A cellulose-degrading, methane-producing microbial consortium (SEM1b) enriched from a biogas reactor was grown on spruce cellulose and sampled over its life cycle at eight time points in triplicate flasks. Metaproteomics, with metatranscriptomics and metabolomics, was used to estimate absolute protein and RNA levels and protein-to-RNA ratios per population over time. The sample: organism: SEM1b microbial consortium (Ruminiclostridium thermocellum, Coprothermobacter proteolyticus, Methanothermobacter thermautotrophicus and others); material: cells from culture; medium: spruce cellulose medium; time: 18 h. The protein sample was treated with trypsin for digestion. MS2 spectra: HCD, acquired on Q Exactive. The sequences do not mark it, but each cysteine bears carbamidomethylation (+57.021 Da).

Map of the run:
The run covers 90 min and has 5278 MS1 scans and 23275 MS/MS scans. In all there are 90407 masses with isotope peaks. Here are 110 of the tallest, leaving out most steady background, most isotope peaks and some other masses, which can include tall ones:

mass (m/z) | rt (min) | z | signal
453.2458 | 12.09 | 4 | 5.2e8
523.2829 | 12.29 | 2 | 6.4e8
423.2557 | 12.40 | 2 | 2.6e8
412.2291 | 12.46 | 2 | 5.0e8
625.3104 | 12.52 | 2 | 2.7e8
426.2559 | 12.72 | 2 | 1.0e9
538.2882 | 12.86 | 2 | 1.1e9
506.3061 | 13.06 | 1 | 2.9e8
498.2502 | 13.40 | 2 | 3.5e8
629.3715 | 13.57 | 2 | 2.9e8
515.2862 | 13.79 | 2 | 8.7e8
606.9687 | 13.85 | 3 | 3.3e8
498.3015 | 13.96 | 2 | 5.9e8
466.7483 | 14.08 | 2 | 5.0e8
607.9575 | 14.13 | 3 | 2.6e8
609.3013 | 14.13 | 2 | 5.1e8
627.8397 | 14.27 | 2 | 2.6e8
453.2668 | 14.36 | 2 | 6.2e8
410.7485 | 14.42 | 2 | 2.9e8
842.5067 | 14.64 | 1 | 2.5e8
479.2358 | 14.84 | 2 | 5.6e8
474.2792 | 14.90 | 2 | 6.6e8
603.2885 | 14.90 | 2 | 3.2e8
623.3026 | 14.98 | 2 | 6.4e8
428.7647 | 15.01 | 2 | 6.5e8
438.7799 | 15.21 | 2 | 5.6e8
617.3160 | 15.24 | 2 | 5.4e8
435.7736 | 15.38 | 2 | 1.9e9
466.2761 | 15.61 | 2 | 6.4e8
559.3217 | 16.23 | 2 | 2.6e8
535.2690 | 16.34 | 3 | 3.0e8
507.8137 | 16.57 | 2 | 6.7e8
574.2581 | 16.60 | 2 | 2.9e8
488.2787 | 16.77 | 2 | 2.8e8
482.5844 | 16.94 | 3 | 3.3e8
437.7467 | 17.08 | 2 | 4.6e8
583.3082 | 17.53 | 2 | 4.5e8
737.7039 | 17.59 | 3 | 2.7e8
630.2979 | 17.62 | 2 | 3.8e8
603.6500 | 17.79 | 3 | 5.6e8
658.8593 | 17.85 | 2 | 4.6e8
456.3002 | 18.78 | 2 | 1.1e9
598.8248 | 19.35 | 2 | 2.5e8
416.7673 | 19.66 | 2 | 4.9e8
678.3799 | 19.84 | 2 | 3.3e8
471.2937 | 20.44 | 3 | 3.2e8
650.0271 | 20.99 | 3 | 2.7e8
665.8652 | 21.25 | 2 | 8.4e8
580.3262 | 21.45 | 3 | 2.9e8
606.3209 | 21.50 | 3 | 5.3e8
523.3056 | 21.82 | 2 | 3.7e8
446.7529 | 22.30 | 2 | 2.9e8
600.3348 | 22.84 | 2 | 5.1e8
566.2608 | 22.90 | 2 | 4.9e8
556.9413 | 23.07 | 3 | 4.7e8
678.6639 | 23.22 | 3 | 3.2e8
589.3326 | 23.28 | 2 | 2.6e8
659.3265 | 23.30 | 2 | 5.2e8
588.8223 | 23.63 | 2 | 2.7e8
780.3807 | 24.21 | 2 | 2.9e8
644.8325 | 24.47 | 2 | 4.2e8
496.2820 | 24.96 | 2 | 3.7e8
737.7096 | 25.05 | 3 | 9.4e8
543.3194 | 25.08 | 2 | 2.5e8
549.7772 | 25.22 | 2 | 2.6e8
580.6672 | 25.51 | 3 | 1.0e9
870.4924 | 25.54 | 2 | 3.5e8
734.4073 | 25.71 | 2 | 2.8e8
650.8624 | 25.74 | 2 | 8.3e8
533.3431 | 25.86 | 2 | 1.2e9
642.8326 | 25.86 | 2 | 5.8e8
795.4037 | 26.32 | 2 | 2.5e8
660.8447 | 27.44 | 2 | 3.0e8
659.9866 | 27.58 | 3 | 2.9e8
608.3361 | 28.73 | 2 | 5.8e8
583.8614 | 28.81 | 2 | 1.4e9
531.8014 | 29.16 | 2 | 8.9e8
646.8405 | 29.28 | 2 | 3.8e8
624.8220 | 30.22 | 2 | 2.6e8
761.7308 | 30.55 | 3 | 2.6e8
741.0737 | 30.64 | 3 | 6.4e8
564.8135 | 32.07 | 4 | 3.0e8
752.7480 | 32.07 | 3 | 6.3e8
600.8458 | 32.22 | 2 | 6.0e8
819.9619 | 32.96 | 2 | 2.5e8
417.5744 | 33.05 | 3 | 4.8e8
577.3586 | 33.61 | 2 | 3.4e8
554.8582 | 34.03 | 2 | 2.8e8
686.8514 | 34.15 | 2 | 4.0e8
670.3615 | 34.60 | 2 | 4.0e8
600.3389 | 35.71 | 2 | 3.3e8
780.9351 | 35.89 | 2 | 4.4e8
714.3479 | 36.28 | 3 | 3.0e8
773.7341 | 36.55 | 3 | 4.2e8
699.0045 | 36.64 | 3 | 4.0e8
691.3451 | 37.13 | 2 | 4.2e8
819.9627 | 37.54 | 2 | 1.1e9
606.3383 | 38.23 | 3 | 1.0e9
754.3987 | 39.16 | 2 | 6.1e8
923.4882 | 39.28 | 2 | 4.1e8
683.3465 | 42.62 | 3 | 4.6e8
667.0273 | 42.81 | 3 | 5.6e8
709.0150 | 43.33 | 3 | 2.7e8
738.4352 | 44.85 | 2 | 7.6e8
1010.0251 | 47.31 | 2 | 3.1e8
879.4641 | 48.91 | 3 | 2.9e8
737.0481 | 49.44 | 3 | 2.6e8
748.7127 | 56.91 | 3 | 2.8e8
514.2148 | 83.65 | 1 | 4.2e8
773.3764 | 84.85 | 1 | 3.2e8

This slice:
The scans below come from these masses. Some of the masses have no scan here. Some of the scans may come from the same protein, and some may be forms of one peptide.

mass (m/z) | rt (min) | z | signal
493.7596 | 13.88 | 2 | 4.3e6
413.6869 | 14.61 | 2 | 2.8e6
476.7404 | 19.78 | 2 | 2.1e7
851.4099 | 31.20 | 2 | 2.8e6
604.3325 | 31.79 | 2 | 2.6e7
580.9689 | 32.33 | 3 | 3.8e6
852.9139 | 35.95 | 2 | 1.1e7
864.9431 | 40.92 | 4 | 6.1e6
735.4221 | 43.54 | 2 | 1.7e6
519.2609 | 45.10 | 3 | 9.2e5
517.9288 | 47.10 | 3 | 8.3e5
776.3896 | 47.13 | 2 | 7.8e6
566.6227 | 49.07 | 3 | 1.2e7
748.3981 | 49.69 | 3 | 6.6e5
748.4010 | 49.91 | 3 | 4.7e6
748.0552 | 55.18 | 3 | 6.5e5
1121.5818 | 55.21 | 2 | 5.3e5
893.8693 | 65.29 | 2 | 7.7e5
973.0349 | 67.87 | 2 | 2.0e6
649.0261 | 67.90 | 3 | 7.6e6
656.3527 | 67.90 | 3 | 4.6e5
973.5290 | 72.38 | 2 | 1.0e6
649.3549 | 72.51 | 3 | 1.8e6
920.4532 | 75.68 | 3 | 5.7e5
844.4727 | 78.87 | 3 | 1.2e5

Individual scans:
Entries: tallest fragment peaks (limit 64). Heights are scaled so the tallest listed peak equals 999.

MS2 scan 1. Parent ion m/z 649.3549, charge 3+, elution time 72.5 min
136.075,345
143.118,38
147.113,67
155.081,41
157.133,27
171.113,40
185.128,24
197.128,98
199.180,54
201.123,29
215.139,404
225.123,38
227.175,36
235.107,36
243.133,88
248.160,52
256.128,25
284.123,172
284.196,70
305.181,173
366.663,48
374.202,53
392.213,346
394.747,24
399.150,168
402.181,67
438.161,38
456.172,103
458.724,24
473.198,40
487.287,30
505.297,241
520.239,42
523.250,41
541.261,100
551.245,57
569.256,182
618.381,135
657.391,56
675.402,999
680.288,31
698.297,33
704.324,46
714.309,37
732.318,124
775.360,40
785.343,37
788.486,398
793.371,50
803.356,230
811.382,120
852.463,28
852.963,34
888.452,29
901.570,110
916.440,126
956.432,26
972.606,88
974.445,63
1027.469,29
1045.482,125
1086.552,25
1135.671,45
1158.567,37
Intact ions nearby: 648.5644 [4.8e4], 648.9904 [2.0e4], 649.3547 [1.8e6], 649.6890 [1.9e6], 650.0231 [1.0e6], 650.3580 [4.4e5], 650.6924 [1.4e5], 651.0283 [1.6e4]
What each peak is: 147.113 [y1 +K]; 248.160 [y2 +T]; 305.181 [y3 +G]; 392.213 [y4 +S]; 505.297 [y5 +L]; 618.381 [y6 +I]; 675.402 [y7 +G]; 788.486 [y8 +L]; 394.747 [y8²⁺]; 901.570 [y9 +L]; 972.606 [y10 +A]; 1135.671 [y11 +Y]; 852.463 [y17²⁺]; 243.133 [b2 +EL]; 698.297 [b7]; 811.382 [b8 +L]; 974.445 [b9 +Y]; 1045.482 [b10 +A]; 1158.567 [b11 +L]; 374.202 [y4-H2O]; 487.287 [y5-H2O]; 657.391 [y7-H2O]; 225.123 [b2-H2O]; 680.288 [b7-H2O]; 793.371 [b8-H2O]; 956.432 [b9-H2O]; 1027.469 [b10-H2O]; 215.139 [a2]; 143.118 [internal GL-CO]; 155.081 [internal PG]; 157.133 [internal AL-CO]; 171.113 [internal GL]; 185.128 [internal AL]; 199.180 [internal LL-CO]; 201.123 [internal LS]; 227.175 [internal LL]; 235.107 [internal YA]; 284.123 [internal PGE]; 284.196 [internal LLG]; 399.150 [internal PGEN(deam)]; 456.172 [internal PGEN(deam)G]; 569.256 [internal PGEN(deam)GL]; 136.075 [imm(Y)]; 852.963 [y17²⁺ isotope]
Peptide matches: {"ELPGEN(deam)GLYALLGILSGTK": "90%"}

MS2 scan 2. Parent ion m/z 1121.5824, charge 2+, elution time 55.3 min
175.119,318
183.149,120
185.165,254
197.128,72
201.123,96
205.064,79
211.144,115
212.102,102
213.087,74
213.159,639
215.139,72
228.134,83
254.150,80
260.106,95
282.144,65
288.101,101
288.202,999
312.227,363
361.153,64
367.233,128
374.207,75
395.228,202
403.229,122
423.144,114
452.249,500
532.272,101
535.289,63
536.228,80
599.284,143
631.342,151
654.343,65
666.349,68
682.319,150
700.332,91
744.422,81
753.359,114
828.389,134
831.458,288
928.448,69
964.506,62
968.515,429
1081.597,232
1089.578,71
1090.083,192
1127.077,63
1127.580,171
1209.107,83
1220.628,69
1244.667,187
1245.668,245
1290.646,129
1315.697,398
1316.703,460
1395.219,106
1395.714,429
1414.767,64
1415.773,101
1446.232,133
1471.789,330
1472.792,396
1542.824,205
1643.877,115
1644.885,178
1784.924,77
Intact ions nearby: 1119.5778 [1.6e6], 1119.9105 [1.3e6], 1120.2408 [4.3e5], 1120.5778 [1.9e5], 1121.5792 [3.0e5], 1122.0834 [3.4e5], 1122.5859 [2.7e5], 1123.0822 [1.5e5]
What each peak is: 175.119 [y1 +R]; 288.202 [y2 +L]; 403.229 [y3 +D]; 532.272 [y4 +E]; 631.342 [y5 +V]; 744.422 [y6 +L]; 831.458 [y7 +S]; 968.515 [y8 +H]; 1081.597 [y9 +I]; 1244.667 [y10 +Y]; 1315.697 [y11 +A]; 1414.767 [y12 +V]; 1471.789 [y13 +G]; 1542.824 [y14 +A]; 1643.877 [y15 +T]; 282.144 [b3 +(pyro)-QAV]; 395.228 [b4 +L]; 452.249 [b5 +G]; 599.284 [b6 +M(ox)]; 700.332 [b7 +T]; 828.389 [b9 +AG]; 535.289 [b6-CH4SO]; 682.319 [b7-H2O]; 753.359 [b8-H2O]; 254.150 [a3]; 367.233 [a4]; 1089.578 [parent-CH4SO²⁺]; 185.165 [internal VL-CO]; 201.123 [internal SL]; 205.064 [internal GM(ox)]; 213.159 [internal VL]; 228.134 [internal AGV]; 1245.668 [y10 isotope]; 1316.703 [y11 isotope]; 1415.773 [y12 isotope]; 1472.792 [y13 isotope]; 1644.885 [y15 isotope]
Peptide matches: {"(pyro)-QAVLGM(ox)TAGVAYIHSLVEDLR": "99%"}

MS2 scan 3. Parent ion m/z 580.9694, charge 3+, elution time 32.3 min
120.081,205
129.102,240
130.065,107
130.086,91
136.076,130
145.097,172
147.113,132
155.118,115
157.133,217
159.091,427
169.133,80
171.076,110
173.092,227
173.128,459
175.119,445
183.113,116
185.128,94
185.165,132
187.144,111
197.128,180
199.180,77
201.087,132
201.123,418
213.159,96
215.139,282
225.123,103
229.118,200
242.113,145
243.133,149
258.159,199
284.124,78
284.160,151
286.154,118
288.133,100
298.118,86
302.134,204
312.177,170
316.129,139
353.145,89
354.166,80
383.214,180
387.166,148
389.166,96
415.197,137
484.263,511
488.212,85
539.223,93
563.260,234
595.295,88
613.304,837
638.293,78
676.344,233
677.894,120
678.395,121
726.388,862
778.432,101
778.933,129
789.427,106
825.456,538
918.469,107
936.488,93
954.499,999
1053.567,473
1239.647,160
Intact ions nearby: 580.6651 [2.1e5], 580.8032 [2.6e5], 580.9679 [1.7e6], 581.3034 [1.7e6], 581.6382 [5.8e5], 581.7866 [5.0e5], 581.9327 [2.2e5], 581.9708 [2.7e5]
What each peak is: 175.119 [y1 +R]; 312.177 [y2 +H]; 383.214 [y3 +A]; 484.263 [y4 +T]; 613.304 [y5 +E]; 726.388 [y6 +I]; 825.456 [y7 +V]; 954.499 [y8 +E]; 1053.567 [y9 +V]; 1239.647 [y10 +W]; 201.123 [b2 +LS]; 595.295 [y5-H2O]; 936.488 [y8-H2O]; 183.113 [b2-H2O]; 284.160 [b3-H2O]; 173.128 [a2]; 145.097 [internal TA-CO]; 173.092 [internal TA]; 185.165 [internal VI-CO]; 201.087 [internal AE]; 213.159 [internal VI]; 215.139 [internal IE-CO]; 225.123 [internal IE-H2O]; 229.118 [internal VE]; 243.133 [internal IE]; 258.159 [internal WV-CO]; 284.124 [internal TAE-H2O]; 286.154 [internal WV]; 288.133 [internal EW-CO]; 298.118 [internal EW-H2O]; 302.134 [internal TAE]; 316.129 [internal EW]; 387.166 [internal AEW]; 389.166 [internal STAE]; 415.197 [internal EWV]; 488.212 [internal TAEW]; 159.091 [imm(W)]
Peptide matches: {"LSTAEWVEVIETAHR": "99%"}

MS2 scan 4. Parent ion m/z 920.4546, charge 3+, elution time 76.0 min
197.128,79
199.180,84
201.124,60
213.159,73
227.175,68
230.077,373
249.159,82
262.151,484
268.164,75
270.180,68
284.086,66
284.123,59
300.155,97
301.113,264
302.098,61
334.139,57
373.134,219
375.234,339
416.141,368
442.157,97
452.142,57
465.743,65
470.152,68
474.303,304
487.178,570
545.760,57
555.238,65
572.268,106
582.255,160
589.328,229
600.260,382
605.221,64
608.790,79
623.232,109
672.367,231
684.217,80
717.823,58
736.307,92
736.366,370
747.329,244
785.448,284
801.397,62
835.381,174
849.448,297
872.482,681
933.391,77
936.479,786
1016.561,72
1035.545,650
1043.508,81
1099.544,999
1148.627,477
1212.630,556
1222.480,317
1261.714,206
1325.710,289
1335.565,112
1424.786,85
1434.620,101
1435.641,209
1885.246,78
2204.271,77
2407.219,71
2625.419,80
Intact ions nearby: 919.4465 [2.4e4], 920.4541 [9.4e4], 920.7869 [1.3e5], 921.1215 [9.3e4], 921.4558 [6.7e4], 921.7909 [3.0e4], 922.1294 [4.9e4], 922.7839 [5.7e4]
What each peak is: 262.151 [y2 +SR]; 375.234 [y3 +L]; 474.303 [y4 +V]; 589.328 [y5 +D]; 736.366 [y6 +M(ox)]; 849.448 [y7 +L]; 936.479 [y8 +S]; 1099.544 [y9 +Y]; 1212.630 [y10 +L]; 1325.710 [y11 +L]; 1424.786 [y12 +V]; 230.077 [b2 +ND]; 301.113 [b3 +A]; 416.141 [b4 +D]; 487.178 [b5 +A]; 600.260 [b6 +I]; 747.329 [b7 +F]; 933.391 [b9 +GE]; 1222.480 [b12 +SSD]; 1335.565 [b13 +L]; 672.367 [y6-CH4SO]; 785.448 [y7-CH4SO]; 872.482 [y8-CH4SO]; 1035.545 [y9-CH4SO]; 1148.627 [y10-CH4SO]; 1261.714 [y11-CH4SO]; 284.086 [b3-NH3]; 470.152 [b5-NH3]; 582.255 [b6-H2O]; 572.268 [a6]; 199.180 [internal LL-CO]; 201.124 [internal SL]; 213.159 [internal LV]; 227.175 [internal LL]; 300.155 [internal DAI]; 302.098 [internal DAD]; 334.139 [internal FGE]; 373.134 [internal DADA]
Peptide matches: {"NDADAIFGESSDLVLLYSLM(ox)DVLSR": "99%"}

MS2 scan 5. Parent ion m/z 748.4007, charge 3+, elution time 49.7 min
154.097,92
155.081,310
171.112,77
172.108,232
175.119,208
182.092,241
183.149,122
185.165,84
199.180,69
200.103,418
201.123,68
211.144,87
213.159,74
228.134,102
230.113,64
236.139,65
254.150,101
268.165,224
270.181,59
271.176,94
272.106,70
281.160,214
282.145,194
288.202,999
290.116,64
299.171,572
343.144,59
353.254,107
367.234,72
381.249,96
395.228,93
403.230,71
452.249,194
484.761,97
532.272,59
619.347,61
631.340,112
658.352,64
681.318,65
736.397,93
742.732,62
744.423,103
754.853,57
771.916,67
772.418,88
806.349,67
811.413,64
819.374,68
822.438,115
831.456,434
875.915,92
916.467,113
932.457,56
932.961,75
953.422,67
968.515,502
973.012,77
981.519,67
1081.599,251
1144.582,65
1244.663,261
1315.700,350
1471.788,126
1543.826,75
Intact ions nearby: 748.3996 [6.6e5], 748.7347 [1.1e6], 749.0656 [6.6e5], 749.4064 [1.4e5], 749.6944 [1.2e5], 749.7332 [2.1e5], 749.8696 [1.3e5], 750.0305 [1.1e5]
Compared with scan 2, this peptide measures about 1.03 Da heavier. Shared peaks include that scan's y5, y6, y7, y8, y9, y10, y11 and y13.
What each peak is: 175.119 [y1 +R]; 288.202 [y2 +L]; 403.230 [y3 +D]; 532.272 [y4 +E]; 631.340 [y5 +V]; 744.423 [y6 +L]; 831.456 [y7 +S]; 968.515 [y8 +H]; 484.761 [y8²⁺]; 1081.599 [y9 +I]; 1244.663 [y10 +Y]; 1315.700 [y11 +A]; 658.352 [y11²⁺]; 1471.788 [y13 +GV]; 736.397 [y13²⁺]; 771.916 [y14²⁺ +A]; 822.438 [y15²⁺ +T]; 916.467 [y17²⁺ +GM]; 973.012 [y18²⁺ +L]; 200.103 [b2 +QA]; 299.171 [b3 +V]; 182.092 [b2-H2O]; 281.160 [b3-H2O]; 282.145 [b3-NH3]; 395.228 [b4-NH3]; 452.249 [b5-NH3]; 811.413 [b9-H2O]; 981.519 [b11-H2O]; 1144.582 [b12-H2O]; 172.108 [a2]; 271.176 [a3]; 171.112 [internal AV]; 185.165 [internal VL-CO]; 201.123 [internal SL]; 213.159 [internal VL]; 228.134 [internal AGV]; 230.113 [internal TAG]; 270.181 [internal VLG]; 272.106 [internal GMT-H2O]; 290.116 [internal GMT]; 772.418 [y14²⁺ isotope]
Peptide matches: {"QAVLGMTAGVAYIHSLVEDLR": "99%"}
Another precursor seems to contribute: LPGIIIEGLFTHFASADEADK (3+), giving 211.144 [b2]; 268.165 [b3]; 381.249 [b4]; 806.349 [y8]; 953.422 [y9]

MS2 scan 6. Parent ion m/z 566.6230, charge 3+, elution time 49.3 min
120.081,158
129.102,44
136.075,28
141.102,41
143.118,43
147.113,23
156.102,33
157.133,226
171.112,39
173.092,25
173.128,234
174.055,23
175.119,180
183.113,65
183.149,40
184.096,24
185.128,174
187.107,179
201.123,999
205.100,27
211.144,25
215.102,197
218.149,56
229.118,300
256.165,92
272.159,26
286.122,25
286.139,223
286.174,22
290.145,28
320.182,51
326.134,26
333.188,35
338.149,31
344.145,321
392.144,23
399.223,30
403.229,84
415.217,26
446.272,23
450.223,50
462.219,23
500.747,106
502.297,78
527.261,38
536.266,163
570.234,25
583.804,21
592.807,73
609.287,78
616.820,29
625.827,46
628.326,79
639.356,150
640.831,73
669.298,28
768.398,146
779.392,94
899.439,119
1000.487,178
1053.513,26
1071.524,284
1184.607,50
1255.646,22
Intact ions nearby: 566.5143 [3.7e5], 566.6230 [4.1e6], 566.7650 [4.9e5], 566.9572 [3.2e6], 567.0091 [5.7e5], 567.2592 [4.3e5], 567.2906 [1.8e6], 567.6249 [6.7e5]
What each peak is: 175.119 [y1 +R]; 290.145 [y2 +D]; 403.229 [y3 +L]; 502.297 [y4 +V]; 639.356 [y5 +H]; 320.182 [y5²⁺]; 768.398 [y6 +E]; 899.439 [y7 +M]; 450.223 [y7²⁺]; 1000.487 [y8 +T]; 500.747 [y8²⁺]; 1071.524 [y9 +A]; 536.266 [y9²⁺]; 1184.607 [y10 +I]; 592.807 [y10²⁺]; 1255.646 [y11 +A]; 628.326 [y11²⁺]; 229.118 [b2 +DL]; 344.145 [b3 +D]; 1053.513 [y9-H2O]; 527.261 [y9-H2O²⁺]; 583.804 [y10-H2O²⁺]; 326.134 [b3-H2O]; 201.123 [a2]; 143.118 [internal VA-CO]; 157.133 [internal AI-CO]; 171.112 [internal VA]; 173.092 [internal AT]; 185.128 [internal AI]; 187.107 [internal DV-CO]; 215.102 [internal DV]; 256.165 [internal AIA]; 286.139 [internal DVA]; 286.174 [internal IAT]; 399.223 [internal LDVA]
Peptide matches: {"DLDVAIATMEHVLDR": "99%"}

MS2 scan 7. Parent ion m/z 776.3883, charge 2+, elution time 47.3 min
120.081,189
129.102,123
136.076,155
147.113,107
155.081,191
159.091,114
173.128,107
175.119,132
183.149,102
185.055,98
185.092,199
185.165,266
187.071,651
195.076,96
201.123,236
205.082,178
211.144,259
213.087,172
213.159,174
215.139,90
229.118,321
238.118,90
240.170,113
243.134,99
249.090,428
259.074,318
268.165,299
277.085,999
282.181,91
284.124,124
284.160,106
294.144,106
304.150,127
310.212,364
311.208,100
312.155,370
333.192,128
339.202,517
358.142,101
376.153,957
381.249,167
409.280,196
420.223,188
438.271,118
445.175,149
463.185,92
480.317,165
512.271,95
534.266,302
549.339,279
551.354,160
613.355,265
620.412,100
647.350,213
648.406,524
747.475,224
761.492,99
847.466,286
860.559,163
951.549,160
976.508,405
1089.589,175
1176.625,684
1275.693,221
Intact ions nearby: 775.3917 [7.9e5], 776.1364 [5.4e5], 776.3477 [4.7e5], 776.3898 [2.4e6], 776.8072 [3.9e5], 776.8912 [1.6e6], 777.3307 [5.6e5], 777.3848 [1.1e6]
What each peak is: 147.113 [y1 +K]; 333.192 [y2 +W]; 420.223 [y3 +S]; 534.266 [y4 +N]; 647.350 [y5 +L]; 847.466 [y7 +SL]; 976.508 [y8 +E]; 1089.589 [y9 +I]; 1176.625 [y10 +S]; 1275.693 [y11 +V]; 277.085 [b2 +M(ox)E]; 376.153 [b3 +V]; 463.185 [b4 +S]; 129.102 [y1-H2O]; 213.087 [b2-CH4SO]; 259.074 [b2-H2O]; 312.155 [b3-CH4SO]; 358.142 [b3-H2O]; 445.175 [b4-H2O]; 512.271 [b5-CH4SO]; 249.090 [a2]; 159.091 [imm(W)]
Peptide matches: {"M(ox)EVSIESLLNSWK": "99%"}

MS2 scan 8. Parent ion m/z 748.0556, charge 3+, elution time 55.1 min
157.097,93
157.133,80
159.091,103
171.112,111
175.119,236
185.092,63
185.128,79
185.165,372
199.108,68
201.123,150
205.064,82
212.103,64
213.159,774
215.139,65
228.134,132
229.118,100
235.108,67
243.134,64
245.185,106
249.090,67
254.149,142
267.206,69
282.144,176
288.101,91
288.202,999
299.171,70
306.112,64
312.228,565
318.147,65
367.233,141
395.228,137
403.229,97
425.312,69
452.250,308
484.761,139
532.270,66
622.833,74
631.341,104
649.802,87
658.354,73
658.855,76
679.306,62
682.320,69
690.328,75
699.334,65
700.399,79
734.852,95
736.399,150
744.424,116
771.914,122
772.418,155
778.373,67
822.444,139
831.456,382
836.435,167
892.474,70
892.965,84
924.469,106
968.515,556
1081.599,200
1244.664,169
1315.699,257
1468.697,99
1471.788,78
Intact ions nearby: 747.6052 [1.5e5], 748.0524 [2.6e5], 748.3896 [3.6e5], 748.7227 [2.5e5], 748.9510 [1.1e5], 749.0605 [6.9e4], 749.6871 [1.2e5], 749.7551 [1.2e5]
The same neutral mass as scan 2, in a different charge state and at about the same time. The peaks in common include that scan's y5, y6, y7, y8, y9, y10, y11 and y13.
What each peak is: 175.119 [y1 +R]; 288.202 [y2 +L]; 403.229 [y3 +D]; 532.270 [y4 +E]; 631.341 [y5 +V]; 744.424 [y6 +L]; 831.456 [y7 +S]; 968.515 [y8 +H]; 484.761 [y8²⁺]; 1081.599 [y9 +I]; 1244.664 [y10 +Y]; 622.833 [y10²⁺]; 1315.699 [y11 +A]; 658.354 [y11²⁺]; 1471.788 [y13 +GV]; 736.399 [y13²⁺]; 771.914 [y14²⁺ +A]; 822.444 [y15²⁺ +T]; 924.469 [y17²⁺ +GM(ox)]; 282.144 [b3 +(pyro)-QAV]; 395.228 [b4 +L]; 452.250 [b5 +G]; 892.474 [y17-CH4SO²⁺]; 682.320 [b7-H2O]; 254.149 [a3]; 367.233 [a4]; 157.097 [internal GV]; 171.112 [internal AV]; 185.165 [internal VL-CO]; 201.123 [internal SL]; 205.064 [internal GM(ox)]; 213.159 [internal VL]; 228.134 [internal AGV]; 229.118 [internal VE]; 235.108 [internal AY]; 249.090 [internal M(ox)T]; 288.101 [internal GM(ox)T-H2O]; 299.171 [internal AGVA]; 306.112 [internal GM(ox)T]; 318.147 [internal LGM(ox)]; 658.855 [y11²⁺ isotope]; 772.418 [y14²⁺ isotope]
Peptide matches: {"(pyro)-QAVLGM(ox)TAGVAYIHSLVEDLR": "99%"}

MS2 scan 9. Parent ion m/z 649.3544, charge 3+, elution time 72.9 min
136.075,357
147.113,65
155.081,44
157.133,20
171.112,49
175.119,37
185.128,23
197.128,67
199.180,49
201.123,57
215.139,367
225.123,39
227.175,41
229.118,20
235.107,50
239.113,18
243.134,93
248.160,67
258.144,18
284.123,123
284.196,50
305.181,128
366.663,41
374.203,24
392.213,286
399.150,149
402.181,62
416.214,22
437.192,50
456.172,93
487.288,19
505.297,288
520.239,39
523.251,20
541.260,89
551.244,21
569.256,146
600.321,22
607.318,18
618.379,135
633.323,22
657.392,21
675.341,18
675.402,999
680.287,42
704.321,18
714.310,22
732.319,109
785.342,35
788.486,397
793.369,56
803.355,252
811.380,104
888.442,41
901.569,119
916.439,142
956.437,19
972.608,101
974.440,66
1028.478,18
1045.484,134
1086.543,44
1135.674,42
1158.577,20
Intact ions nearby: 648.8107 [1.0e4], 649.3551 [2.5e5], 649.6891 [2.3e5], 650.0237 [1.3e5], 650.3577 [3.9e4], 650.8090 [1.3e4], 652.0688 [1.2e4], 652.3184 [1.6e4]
The same precursor as scan 1 and at about the same time. The peaks in common include that scan's y4, y5, y6, y7, y8, y9, y10 and y11.
What each peak is: 147.113 [y1 +K]; 248.160 [y2 +T]; 305.181 [y3 +G]; 392.213 [y4 +S]; 505.297 [y5 +L]; 618.379 [y6 +I]; 675.402 [y7 +G]; 788.486 [y8 +L]; 901.569 [y9 +L]; 972.608 [y10 +A]; 1135.674 [y11 +Y]; 243.134 [b2 +EL]; 811.380 [b8]; 974.440 [b9 +Y]; 1045.484 [b10 +A]; 374.203 [y4-H2O]; 487.288 [y5-H2O]; 657.392 [y7-H2O]; 225.123 [b2-H2O]; 680.287 [b7-H2O]; 793.369 [b8-H2O]; 956.437 [b9-H2O]; 215.139 [a2]; 155.081 [internal PG]; 157.133 [internal AL-CO]; 171.112 [internal GL]; 185.128 [internal AL]; 199.180 [internal LL-CO]; 201.123 [internal LS]; 227.175 [internal LL]; 235.107 [internal YA]; 258.144 [internal LSG]; 284.123 [internal PGE]; 284.196 [internal LLG]; 399.150 [internal PGEN(deam)]; 456.172 [internal PGEN(deam)G]; 569.256 [internal PGEN(deam)GL]; 136.075 [imm(Y)]
Peptide matches: {"ELPGEN(deam)GLYALLGILSGTK": "90%"}

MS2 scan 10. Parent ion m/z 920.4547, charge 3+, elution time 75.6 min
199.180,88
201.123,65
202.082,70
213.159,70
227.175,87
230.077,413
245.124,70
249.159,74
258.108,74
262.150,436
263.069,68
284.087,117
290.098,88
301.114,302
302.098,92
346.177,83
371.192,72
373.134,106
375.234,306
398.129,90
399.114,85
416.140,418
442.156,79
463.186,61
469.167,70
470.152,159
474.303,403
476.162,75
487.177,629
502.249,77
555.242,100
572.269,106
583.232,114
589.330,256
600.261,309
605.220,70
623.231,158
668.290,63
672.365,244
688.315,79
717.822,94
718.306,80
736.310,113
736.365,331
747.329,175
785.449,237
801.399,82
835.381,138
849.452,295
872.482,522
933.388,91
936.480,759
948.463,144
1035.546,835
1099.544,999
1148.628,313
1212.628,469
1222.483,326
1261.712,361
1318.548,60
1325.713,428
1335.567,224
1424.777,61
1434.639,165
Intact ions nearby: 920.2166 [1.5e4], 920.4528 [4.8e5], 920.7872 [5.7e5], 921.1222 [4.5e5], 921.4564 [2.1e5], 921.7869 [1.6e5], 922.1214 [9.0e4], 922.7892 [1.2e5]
The same precursor as scan 4 and at about the same time. The peaks in common include that scan's y5, y6, y7, y8, y9, y10, y11 and y12.
What each peak is: 262.150 [y2 +SR]; 375.234 [y3 +L]; 474.303 [y4 +V]; 589.330 [y5 +D]; 736.365 [y6 +M(ox)]; 849.452 [y7 +L]; 936.480 [y8 +S]; 1099.544 [y9 +Y]; 1212.628 [y10 +L]; 1325.713 [y11 +L]; 1424.777 [y12 +V]; 230.077 [b2 +ND]; 301.114 [b3 +A]; 416.140 [b4 +D]; 487.177 [b5 +A]; 600.261 [b6 +I]; 747.329 [b7 +F]; 933.388 [b9 +GE]; 1222.483 [b12 +SSD]; 1335.567 [b13 +L]; 1434.639 [b14 +V]; 245.124 [y2-NH3]; 672.365 [y6-CH4SO]; 785.449 [y7-CH4SO]; 872.482 [y8-CH4SO]; 1035.546 [y9-CH4SO]; 1148.628 [y10-CH4SO]; 1261.712 [y11-CH4SO]; 284.087 [b3-NH3]; 398.129 [b4-H2O]; 399.114 [b4-NH3]; 469.167 [b5-H2O]; 470.152 [b5-NH3]; 583.232 [b6-NH3]; 1318.548 [b13-NH3]; 202.082 [a2]; 572.269 [a6]; 199.180 [internal LL-CO]; 201.123 [internal SL]; 213.159 [internal LV]; 227.175 [internal LL]; 258.108 [internal ADA]; 263.069 [internal M(ox)D]; 290.098 [internal SSD]; 302.098 [internal DAD]; 371.192 [internal ADAI]; 373.134 [internal DADA]; 463.186 [internal SLM(ox)D]
Peptide matches: {"NDADAIFGESSDLVLLYSLM(ox)DVLSR": "99%"}

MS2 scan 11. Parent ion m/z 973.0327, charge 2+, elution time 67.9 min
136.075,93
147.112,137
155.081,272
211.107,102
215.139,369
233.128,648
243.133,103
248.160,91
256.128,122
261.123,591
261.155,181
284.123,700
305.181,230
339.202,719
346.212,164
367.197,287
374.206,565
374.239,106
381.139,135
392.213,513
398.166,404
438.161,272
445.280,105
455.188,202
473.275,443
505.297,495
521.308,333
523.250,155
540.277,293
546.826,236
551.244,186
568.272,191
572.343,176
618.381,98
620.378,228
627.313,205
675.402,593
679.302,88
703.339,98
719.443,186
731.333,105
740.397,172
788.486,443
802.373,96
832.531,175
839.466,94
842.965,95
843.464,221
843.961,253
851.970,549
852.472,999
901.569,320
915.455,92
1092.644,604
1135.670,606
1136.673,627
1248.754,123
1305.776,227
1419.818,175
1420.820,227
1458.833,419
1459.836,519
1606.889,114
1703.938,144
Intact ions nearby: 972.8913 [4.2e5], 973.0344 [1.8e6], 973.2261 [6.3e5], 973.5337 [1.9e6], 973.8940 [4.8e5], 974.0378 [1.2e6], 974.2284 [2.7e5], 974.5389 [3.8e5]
Relative to scan 9, the neutral mass is about 0.99 Da lighter. The peaks in common include scan 9's y3, y4, y5, y6, y7, y8, y9 and y11.
What each peak is: 147.112 [y1 +K]; 248.160 [y2 +T]; 305.181 [y3 +G]; 392.213 [y4 +S]; 505.297 [y5 +L]; 618.381 [y6 +I]; 675.402 [y7 +G]; 788.486 [y8 +L]; 901.569 [y9 +L]; 1135.670 [y11 +YA]; 1248.754 [y12 +L]; 1305.776 [y13 +G]; 1419.818 [y14 +N]; 851.970 [y17²⁺ +PGE]; 243.133 [b2 +EL]; 374.206 [y4-H2O]; 842.965 [y17-H2O²⁺]; 843.464 [y17-NH3²⁺]; 679.302 [b7-H2O]; 215.139 [a2]; 284.123 [internal PGE]; 398.166 [internal PGEN]; 455.188 [internal PGENG]; 568.272 [internal PGENGL]; 136.075 [imm(Y)]; 843.961 [y17-NH3²⁺ isotope]; 852.472 [y17²⁺ isotope]; 1136.673 [y11 isotope]; 1420.820 [y14 isotope]
Peptide matches: {"ELPGENGLYALLGILSGTK": "99%"}

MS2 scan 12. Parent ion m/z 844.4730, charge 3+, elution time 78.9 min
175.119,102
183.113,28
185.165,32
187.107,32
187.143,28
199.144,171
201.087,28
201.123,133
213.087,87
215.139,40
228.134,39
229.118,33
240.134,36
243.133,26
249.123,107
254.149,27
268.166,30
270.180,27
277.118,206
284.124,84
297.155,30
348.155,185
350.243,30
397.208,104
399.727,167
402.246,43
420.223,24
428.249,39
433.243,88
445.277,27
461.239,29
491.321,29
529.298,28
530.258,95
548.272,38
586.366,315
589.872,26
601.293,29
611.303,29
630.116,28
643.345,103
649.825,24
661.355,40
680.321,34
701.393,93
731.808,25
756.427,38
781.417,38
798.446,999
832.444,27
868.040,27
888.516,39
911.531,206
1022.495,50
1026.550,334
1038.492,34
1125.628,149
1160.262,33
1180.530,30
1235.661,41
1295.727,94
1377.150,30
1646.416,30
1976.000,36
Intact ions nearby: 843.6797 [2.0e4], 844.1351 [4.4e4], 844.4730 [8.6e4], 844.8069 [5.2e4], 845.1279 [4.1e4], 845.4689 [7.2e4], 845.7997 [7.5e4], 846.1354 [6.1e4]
What each peak is: 175.119 [y1 +R]; 402.246 [y3 +LN]; 586.366 [y5 +AI]; 701.393 [y6 +D]; 798.446 [y7 +P]; 399.727 [y7²⁺]; 911.531 [y8 +I]; 1026.550 [y9 +D]; 1125.628 [y10 +V]; 1295.727 [y12 +GL]; 277.118 [b2 +FE]; 348.155 [b3 +A]; 461.239 [b4 +L]; 661.355 [b6 +LS]; 1235.661 [b11]; 781.417 [y7-NH3]; 643.345 [b6-H2O]; 756.427 [b7-H2O]; 249.123 [a2]; 433.243 [a4]; 183.113 [internal LS-H2O]; 201.087 [internal EA]; 201.123 [internal LS]; 213.087 [internal PD]; 228.134 [internal LN]; 229.118 [internal DI]; 270.180 [internal GLV]; 284.124 [internal PDA]; 397.208 [internal IPDA]
Peptide matches: {"FEALLSLLANYGLVDIPDAILNR as its M+1 isotope": "95%", "FEALSLLLANYGLVDIPDAILNR as its M+1 isotope": "5%"}

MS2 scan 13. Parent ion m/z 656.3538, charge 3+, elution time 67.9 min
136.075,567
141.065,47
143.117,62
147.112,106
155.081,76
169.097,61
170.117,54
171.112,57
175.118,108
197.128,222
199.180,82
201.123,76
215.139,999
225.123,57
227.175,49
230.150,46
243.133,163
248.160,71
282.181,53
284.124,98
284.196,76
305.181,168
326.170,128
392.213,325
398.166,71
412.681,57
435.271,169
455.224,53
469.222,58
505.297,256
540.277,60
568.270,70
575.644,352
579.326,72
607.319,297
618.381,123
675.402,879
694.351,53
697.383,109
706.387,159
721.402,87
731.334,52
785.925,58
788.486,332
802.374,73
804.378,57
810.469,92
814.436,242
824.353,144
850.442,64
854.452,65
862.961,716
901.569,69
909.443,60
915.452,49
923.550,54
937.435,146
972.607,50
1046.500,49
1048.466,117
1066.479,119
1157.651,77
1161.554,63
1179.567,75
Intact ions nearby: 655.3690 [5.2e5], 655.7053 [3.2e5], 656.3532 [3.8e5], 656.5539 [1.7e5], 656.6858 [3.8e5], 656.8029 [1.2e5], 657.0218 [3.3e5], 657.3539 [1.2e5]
What each peak is: none
Peptide matches: unidentified

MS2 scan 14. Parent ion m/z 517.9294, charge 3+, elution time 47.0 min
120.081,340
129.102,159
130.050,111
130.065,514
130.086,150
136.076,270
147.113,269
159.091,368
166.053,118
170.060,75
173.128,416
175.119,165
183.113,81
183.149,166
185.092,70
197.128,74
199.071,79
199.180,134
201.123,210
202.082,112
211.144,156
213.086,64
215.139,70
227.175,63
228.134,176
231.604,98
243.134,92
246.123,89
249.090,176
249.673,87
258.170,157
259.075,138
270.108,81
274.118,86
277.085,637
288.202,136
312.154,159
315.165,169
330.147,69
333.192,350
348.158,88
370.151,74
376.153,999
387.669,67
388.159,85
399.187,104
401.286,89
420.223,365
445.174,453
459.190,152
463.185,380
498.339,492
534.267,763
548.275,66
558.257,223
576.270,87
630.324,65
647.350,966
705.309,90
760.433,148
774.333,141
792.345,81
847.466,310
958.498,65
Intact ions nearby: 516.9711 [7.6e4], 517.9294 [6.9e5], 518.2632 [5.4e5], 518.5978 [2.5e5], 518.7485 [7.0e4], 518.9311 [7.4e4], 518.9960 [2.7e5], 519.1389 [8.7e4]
The same neutral mass as scan 7, in a different charge state and at about the same time. The peaks in common include scan 7's b3, b4, y1, y2, y3, y4, y5 and y7.
What each peak is: 147.113 [y1 +K]; 333.192 [y2 +W]; 420.223 [y3 +S]; 534.267 [y4 +N]; 647.350 [y5 +L]; 760.433 [y6 +L]; 847.466 [y7 +S]; 277.085 [b2 +M(ox)E]; 376.153 [b3 +V]; 463.185 [b4 +S]; 576.270 [b5 +I]; 705.309 [b6 +E]; 792.345 [b7 +S]; 129.102 [y1-H2O]; 130.086 [y1-NH3]; 630.324 [y5-NH3]; 958.498 [y8-H2O]; 213.086 [b2-CH4SO]; 259.075 [b2-H2O]; 312.154 [b3-CH4SO]; 399.187 [b4-CH4SO]; 445.174 [b4-H2O]; 558.257 [b5-H2O]; 774.333 [b7-H2O]; 249.090 [a2]; 348.158 [a3]; 548.275 [a5]; 173.128 [internal SI-CO]; 183.113 [internal SI-H2O]; 199.180 [internal LL-CO]; 201.123 [internal SI]; 202.082 [internal NS]; 215.139 [internal IE-CO]; 227.175 [internal LL]; 228.134 [internal LN]; 243.134 [internal IE]; 246.123 [internal SW-CO]; 274.118 [internal SW]; 315.165 [internal LNS]; 370.151 [internal NSW-H2O]; 388.159 [internal NSW]; 159.091 [imm(W)]
Peptide matches: {"M(ox)EVSIESLLNSWK": "99%"}

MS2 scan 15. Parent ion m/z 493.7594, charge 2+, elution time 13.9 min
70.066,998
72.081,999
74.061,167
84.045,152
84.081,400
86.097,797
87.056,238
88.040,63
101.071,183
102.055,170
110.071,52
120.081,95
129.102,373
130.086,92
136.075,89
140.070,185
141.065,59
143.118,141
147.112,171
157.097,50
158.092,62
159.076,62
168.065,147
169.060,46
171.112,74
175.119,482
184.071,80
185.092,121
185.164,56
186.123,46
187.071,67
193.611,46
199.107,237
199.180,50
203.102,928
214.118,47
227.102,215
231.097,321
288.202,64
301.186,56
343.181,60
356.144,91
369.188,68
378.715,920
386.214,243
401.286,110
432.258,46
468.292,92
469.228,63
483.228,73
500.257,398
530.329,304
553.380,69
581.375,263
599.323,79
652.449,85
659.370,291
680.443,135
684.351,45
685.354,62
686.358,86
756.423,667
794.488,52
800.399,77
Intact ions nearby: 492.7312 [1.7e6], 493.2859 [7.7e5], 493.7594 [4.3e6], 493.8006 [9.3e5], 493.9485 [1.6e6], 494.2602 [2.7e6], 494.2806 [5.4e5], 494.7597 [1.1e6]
What each peak is: 175.119 [y1 +R]; 288.202 [y2 +I]; 401.286 [y3 +I]; 530.329 [y4 +E]; 659.370 [y5 +E]; 756.423 [y6 +P]; 378.715 [y6²⁺]; 231.097 [b2 +TE]; 158.092 [y1-NH3]; 74.061 [a1]; 203.102 [a2]; 199.107 [internal EP-CO]; 227.102 [internal EP]; 356.144 [internal EPE]; 469.228 [internal PEEI]; 70.066 [imm(P)]; 84.045 [imm(E-H2O)]; 86.097 [imm(L/I)]; 102.055 [imm(E)]
Peptide matches: {"TEPEEIIR": "99%"}

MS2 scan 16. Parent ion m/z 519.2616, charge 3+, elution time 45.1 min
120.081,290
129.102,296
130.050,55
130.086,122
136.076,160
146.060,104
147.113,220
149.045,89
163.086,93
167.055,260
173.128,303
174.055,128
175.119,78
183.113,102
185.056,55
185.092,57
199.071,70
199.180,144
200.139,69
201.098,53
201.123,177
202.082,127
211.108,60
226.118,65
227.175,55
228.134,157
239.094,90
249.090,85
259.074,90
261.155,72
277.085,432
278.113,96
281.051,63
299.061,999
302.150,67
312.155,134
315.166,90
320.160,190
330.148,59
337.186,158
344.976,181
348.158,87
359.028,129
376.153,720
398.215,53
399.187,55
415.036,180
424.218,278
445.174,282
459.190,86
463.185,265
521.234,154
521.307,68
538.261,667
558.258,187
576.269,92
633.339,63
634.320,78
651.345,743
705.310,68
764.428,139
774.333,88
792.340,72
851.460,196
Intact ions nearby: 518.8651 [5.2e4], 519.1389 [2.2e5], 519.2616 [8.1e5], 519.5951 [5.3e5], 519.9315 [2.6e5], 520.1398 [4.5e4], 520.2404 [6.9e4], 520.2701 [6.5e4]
Compared with scan 14, this peptide measures about 4.00 Da heavier. Shared peaks include that scan's b2, b3, b4, b5, b6, b7 and y1. Shifted by that mass: scan 14's y2 to 337.186, y3 to 424.218, y4 to 538.261, y5 to 651.345, y6 to 764.428.
What each peak is: 147.113 [y1 +K]; 337.186 [y2 +W(kyn)]; 424.218 [y3 +S]; 538.261 [y4 +N]; 651.345 [y5 +L]; 764.428 [y6 +L]; 851.460 [y7 +S]; 277.085 [b2 +M(ox)E]; 376.153 [b3 +V]; 463.185 [b4 +S]; 576.269 [b5 +I]; 705.310 [b6 +E]; 792.340 [b7 +S]; 129.102 [y1-H2O]; 130.086 [y1-NH3]; 320.160 [y2-NH3]; 521.234 [y4-NH3]; 633.339 [y5-H2O]; 634.320 [y5-NH3]; 259.074 [b2-H2O]; 312.155 [b3-CH4SO]; 399.187 [b4-CH4SO]; 445.174 [b4-H2O]; 558.258 [b5-H2O]; 774.333 [b7-H2O]; 249.090 [a2]; 348.158 [a3]; 173.128 [internal SI-CO]; 183.113 [internal SI-H2O]; 199.180 [internal LL-CO]; 200.139 [internal LN-CO]; 201.123 [internal SI]; 202.082 [internal NS]; 227.175 [internal LL]; 228.134 [internal LN]; 278.113 [internal SW(kyn)]; 315.166 [internal LNS]
Peptide matches: {"M(ox)EVSIESLLNSW(kyn)K": "90%"}

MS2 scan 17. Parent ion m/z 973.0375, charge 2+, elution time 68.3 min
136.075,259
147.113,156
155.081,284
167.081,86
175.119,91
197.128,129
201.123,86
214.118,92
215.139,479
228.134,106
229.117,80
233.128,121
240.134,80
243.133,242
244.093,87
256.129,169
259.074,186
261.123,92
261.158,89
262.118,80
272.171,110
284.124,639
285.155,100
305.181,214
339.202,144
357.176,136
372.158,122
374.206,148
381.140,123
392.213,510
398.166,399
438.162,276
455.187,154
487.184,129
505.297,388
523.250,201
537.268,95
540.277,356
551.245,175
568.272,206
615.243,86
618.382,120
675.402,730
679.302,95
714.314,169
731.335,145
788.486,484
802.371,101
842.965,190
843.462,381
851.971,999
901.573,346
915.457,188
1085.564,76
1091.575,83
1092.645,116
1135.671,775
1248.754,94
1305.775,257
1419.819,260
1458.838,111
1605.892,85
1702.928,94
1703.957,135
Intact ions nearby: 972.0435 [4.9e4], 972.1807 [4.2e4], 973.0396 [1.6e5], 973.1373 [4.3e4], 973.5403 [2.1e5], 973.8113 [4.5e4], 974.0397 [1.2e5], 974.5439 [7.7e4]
Same precursor as scan 11 and at about the same time. The peaks in common include that scan's y7, y8, y9, y11, y12, y13, y14 and y17²⁺.
What each peak is: 147.113 [y1 +K]; 305.181 [y3 +GT]; 392.213 [y4 +S]; 505.297 [y5 +L]; 618.382 [y6 +I]; 675.402 [y7 +G]; 788.486 [y8 +L]; 901.573 [y9 +L]; 1135.671 [y11 +YA]; 1248.754 [y12 +L]; 1305.775 [y13 +G]; 1419.819 [y14 +N]; 1605.892 [y16 +GE]; 1702.928 [y17 +P]; 851.971 [y17²⁺]; 243.133 [b2 +EL]; 374.206 [y4-H2O]; 842.965 [y17-H2O²⁺]; 843.462 [y17-NH3²⁺]; 679.302 [b7-H2O]; 215.139 [a2]; 155.081 [internal PG]; 201.123 [internal LS]; 244.093 [internal EN]; 284.124 [internal PGE]; 285.155 [internal NGL]; 398.166 [internal PGEN]; 455.187 [internal PGENG]; 568.272 [internal PGENGL]; 136.075 [imm(Y)]
Peptide matches: {"ELPGENGLYALLGILSGTK": "99%"}

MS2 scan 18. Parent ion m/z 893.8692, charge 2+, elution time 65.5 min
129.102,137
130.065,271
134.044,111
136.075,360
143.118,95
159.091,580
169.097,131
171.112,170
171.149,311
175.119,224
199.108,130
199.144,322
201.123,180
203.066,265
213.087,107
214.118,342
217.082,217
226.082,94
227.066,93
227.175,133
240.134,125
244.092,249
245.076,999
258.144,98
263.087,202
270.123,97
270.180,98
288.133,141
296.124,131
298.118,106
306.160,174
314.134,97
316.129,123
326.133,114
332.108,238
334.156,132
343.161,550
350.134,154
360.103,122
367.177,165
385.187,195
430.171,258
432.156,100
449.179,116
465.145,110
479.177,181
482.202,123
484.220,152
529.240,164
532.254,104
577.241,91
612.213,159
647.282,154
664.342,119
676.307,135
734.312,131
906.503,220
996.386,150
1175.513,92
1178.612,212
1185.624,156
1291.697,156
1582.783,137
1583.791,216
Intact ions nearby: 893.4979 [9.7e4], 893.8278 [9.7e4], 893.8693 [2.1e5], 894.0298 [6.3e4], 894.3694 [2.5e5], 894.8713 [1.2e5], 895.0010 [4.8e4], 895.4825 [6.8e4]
What each peak is: 134.044 [y1 +D]; 263.087 [y2 +E]; 465.145 [y4 +SD]; 612.213 [y5 +F]; 996.386 [y8 +PTW]; 214.118 [b2 +VN]; 343.161 [b3 +E]; 529.240 [b4 +W]; 676.307 [b5 +F]; 1175.513 [b9]; 245.076 [y2-H2O]; 360.103 [y3-H2O]; 326.133 [b3-NH3]; 296.124 [internal DPT-H2O]; 314.134 [internal DPT]; 332.108 [internal SDE]; 350.134 [internal FSD]; 367.177 [internal PTW-H2O]; 385.187 [internal PTW]; 430.171 [internal NEW]; 449.179 [internal WFD]; 479.177 [internal FSDE]; 532.254 [internal PTWF]; 577.241 [internal NEWF]; 734.312 [internal PTWFSD]; 159.091 [imm(W)]
Peptide matches: {"VNEWFDPTWFSDED": "99%"}

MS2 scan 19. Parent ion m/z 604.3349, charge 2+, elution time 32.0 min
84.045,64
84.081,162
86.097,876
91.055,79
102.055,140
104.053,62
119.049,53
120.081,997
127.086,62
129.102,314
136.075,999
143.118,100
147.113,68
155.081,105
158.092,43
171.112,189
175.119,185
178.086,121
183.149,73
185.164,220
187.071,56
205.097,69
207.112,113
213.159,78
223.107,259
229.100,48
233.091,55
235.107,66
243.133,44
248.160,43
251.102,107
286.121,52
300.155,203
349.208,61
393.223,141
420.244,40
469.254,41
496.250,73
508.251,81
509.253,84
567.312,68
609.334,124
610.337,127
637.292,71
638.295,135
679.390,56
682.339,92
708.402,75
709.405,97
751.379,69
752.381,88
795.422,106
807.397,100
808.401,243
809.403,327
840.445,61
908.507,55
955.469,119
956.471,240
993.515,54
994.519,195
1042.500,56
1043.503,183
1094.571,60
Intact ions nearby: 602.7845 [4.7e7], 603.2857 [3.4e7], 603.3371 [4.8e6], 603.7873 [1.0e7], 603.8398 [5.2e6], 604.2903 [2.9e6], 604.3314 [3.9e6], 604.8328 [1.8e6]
What each peak is: none
Peptide matches: unidentified

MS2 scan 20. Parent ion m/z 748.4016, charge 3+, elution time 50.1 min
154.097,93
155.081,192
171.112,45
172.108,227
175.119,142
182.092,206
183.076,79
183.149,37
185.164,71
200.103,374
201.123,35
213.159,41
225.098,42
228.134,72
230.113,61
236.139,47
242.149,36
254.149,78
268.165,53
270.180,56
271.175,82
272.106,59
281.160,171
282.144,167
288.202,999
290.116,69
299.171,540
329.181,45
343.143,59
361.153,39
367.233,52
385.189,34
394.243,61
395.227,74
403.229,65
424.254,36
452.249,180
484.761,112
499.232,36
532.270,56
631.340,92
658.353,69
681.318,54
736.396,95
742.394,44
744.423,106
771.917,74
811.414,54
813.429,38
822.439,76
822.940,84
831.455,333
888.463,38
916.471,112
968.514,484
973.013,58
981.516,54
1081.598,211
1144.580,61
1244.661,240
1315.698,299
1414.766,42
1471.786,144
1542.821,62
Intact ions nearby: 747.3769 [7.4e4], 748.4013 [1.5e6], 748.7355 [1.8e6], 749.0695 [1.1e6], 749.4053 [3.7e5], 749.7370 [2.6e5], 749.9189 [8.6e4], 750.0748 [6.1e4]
The same precursor as scan 5 and at about the same time. Recurring here: scan 5's y11, y11²⁺, y13, y13²⁺, y14²⁺, y15²⁺, y17²⁺ and y18²⁺.
What each peak is: 175.119 [y1 +R]; 288.202 [y2 +L]; 403.229 [y3 +D]; 532.270 [y4 +E]; 631.340 [y5 +V]; 744.423 [y6 +L]; 831.455 [y7 +S]; 968.514 [y8 +H]; 484.761 [y8²⁺]; 1081.598 [y9 +I]; 1244.661 [y10 +Y]; 1315.698 [y11 +A]; 658.353 [y11²⁺]; 1414.766 [y12 +V]; 1471.786 [y13 +G]; 736.396 [y13²⁺]; 1542.821 [y14 +A]; 771.917 [y14²⁺]; 822.439 [y15²⁺ +T]; 916.471 [y17²⁺ +GM]; 973.013 [y18²⁺ +L]; 200.103 [b2 +QA]; 299.171 [b3 +V]; 813.429 [y15-H2O²⁺]; 182.092 [b2-H2O]; 183.076 [b2-NH3]; 281.160 [b3-H2O]; 282.144 [b3-NH3]; 394.243 [b4-H2O]; 395.227 [b4-NH3]; 452.249 [b5-NH3]; 811.414 [b9-H2O]; 981.516 [b11-H2O]; 1144.580 [b12-H2O]; 172.108 [a2]; 271.175 [a3]; 742.394 [parent-H2O³⁺]; 171.112 [internal AV]; 185.164 [internal VL-CO]; 201.123 [internal SL]; 213.159 [internal VL]; 225.098 [internal HS]; 228.134 [internal AGV]; 230.113 [internal TAG]; 270.180 [internal VLG]; 272.106 [internal GMT-H2O]; 290.116 [internal GMT]; 329.181 [internal TAGV]; 361.153 [internal GMTA]; 822.940 [y15²⁺ isotope]
Peptide matches: {"QAVLGMTAGVAYIHSLVEDLR": "99%"}

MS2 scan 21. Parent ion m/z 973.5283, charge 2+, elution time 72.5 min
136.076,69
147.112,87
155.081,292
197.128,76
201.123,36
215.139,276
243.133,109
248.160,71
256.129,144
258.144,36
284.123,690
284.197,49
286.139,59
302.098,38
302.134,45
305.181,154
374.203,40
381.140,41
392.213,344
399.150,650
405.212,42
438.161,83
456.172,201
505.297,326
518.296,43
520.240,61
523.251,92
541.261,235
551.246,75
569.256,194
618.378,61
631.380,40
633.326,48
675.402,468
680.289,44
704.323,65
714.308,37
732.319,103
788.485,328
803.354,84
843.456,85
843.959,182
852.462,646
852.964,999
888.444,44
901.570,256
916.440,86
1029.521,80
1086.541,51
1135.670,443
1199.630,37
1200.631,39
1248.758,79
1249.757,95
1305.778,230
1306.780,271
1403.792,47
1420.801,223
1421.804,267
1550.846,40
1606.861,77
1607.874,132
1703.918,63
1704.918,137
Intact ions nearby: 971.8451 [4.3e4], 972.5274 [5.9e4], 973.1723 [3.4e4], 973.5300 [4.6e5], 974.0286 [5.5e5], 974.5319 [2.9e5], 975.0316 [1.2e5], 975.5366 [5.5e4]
The same neutral mass as scan 9, at another charge and at about the same time. The peaks in common include that scan's y3, y4, y5, y6, y7, y8, y9 and y11.
What each peak is: 147.112 [y1 +K]; 248.160 [y2 +T]; 305.181 [y3 +G]; 392.213 [y4 +S]; 505.297 [y5 +L]; 618.378 [y6 +I]; 675.402 [y7 +G]; 788.485 [y8 +L]; 901.570 [y9 +L]; 1135.670 [y11 +YA]; 1248.758 [y12 +L]; 1305.778 [y13 +G]; 1420.801 [y14 +N(deam)]; 1606.861 [y16 +GE]; 1703.918 [y17 +P]; 852.462 [y17²⁺]; 243.133 [b2 +EL]; 374.203 [y4-H2O]; 843.456 [y17-H2O²⁺]; 680.289 [b7-H2O]; 215.139 [a2]; 155.081 [internal PG]; 201.123 [internal LS]; 258.144 [internal LSG]; 284.123 [internal PGE]; 284.197 [internal LLG]; 286.139 [internal N(deam)GL]; 302.098 [internal GEN(deam)]; 399.150 [internal PGEN(deam)]; 405.212 [internal GLYA]; 456.172 [internal PGEN(deam)G]; 569.256 [internal PGEN(deam)GL]; 136.076 [imm(Y)]; 852.964 [y17²⁺ isotope]; 1249.757 [y12 isotope]; 1306.780 [y13 isotope]; 1421.804 [y14 isotope]; 1607.874 [y16 isotope]
Peptide matches: {"ELPGEN(deam)GLYALLGILSGTK": "98%"}

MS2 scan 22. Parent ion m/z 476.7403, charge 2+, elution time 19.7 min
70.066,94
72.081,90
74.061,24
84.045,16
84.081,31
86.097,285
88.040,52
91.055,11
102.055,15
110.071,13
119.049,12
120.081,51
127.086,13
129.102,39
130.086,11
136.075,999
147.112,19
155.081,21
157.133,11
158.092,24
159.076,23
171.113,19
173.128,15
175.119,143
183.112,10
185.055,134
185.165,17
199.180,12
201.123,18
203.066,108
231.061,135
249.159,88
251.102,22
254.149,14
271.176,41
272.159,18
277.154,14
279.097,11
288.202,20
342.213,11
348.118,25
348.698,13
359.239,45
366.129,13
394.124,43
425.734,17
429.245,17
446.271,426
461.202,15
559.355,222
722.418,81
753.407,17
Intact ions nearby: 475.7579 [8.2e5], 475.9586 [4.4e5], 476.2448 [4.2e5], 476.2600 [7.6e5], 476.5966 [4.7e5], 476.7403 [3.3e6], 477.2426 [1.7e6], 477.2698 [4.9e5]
What each peak is: 175.119 [y1 +R]; 288.202 [y2 +L]; 359.239 [y3 +A]; 446.271 [y4 +S]; 559.355 [y5 +I]; 722.418 [y6 +Y]; 231.061 [b2 +DD]; 394.124 [b3 +Y]; 158.092 [y1-NH3]; 271.176 [y2-NH3]; 342.213 [y3-NH3]; 429.245 [y4-NH3]; 88.040 [a1]; 203.066 [a2]; 366.129 [a3]; 159.076 [internal SA]; 173.128 [internal IS-CO]; 183.112 [internal IS-H2O]; 201.123 [internal IS]; 249.159 [internal YI-CO]; 251.102 [internal DY-CO]; 254.149 [internal ISA-H2O]; 272.159 [internal ISA]; 277.154 [internal YI]; 279.097 [internal DY]; 86.097 [imm(L/I)]; 136.075 [imm(Y)]
Peptide matches: {"DDYISALR": "99%"}

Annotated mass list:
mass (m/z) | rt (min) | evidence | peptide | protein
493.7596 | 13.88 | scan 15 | TEPEEIIR | cofH
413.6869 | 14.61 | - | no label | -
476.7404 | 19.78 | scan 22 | DDYISALR | Uncharacterized protein (B5Y9S5)
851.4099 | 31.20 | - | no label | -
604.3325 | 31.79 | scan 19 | no label | -
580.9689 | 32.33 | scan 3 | LSTAEWVEVIETAHR | cofH
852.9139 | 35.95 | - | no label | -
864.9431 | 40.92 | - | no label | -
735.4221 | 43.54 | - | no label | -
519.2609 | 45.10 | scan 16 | M(ox)EVSIESLLNSW(kyn)K | Uncharacterized protein (B5Y9S5)
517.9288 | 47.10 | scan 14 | M(ox)EVSIESLLNSWK | Uncharacterized protein (B5Y9S5)
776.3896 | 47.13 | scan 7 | M(ox)EVSIESLLNSWK | Uncharacterized protein (B5Y9S5)
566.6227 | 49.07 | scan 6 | DLDVAIATMEHVLDR | Uncharacterized protein (B5Y9S5)
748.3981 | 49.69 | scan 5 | QAVLGMTAGVAYIHSLVEDLR | Uncharacterized protein (B5Y9S5)
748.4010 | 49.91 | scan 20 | QAVLGMTAGVAYIHSLVEDLR | Uncharacterized protein (B5Y9S5)
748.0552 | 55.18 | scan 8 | (pyro)-QAVLGM(ox)TAGVAYIHSLVEDLR | Uncharacterized protein (B5Y9S5)
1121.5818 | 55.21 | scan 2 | (pyro)-QAVLGM(ox)TAGVAYIHSLVEDLR | Uncharacterized protein (B5Y9S5)
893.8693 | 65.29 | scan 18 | VNEWFDPTWFSDED | Uncharacterized protein (B5Y9S5)
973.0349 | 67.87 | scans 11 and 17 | ELPGENGLYALLGILSGTK | Uncharacterized protein (B5Y9S5)
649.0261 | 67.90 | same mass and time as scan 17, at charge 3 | ELPGENGLYALLGILSGTK | Uncharacterized protein (B5Y9S5)
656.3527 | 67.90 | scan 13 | no label | -
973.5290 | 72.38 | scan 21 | ELPGEN(deam)GLYALLGILSGTK | Uncharacterized protein (B5Y9S5)
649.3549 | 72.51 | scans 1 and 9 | ELPGEN(deam)GLYALLGILSGTK | Uncharacterized protein (B5Y9S5)
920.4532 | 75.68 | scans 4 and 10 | NDADAIFGESSDLVLLYSLM(ox)DVLSR | Uncharacterized protein (B5Y9S5)
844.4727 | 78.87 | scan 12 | FEALLSLLANYGLVDIPDAILNR as its M+1 isotope | Uncharacterized protein (B5Y9S5)

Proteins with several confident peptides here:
- Scans 1, 2, 4, 5, 6, 7, 8, 9, 10, 11, 12, 14, 16, 17, 18, 20, 21 and 22: 8 peptides of Uncharacterized protein (COPRO5265_1216, B5Y9S5, Coprothermobacter proteolyticus). These scans cover residues 1-13, 28-35, 49-71, 83-103, 109-133, 307-340 and 425-438 of its 438 residues.
- Scans 3 and 15: 2 peptides of 5-amino-6-(D-ribitylamino)uracil--L-tyrosine 4-hydroxyphenyl transferase (cofH, A0A842YMB6, Methanothermobacter thermautotrophicus). These scans cover residues 199-213 and 342-349 of its 371 residues.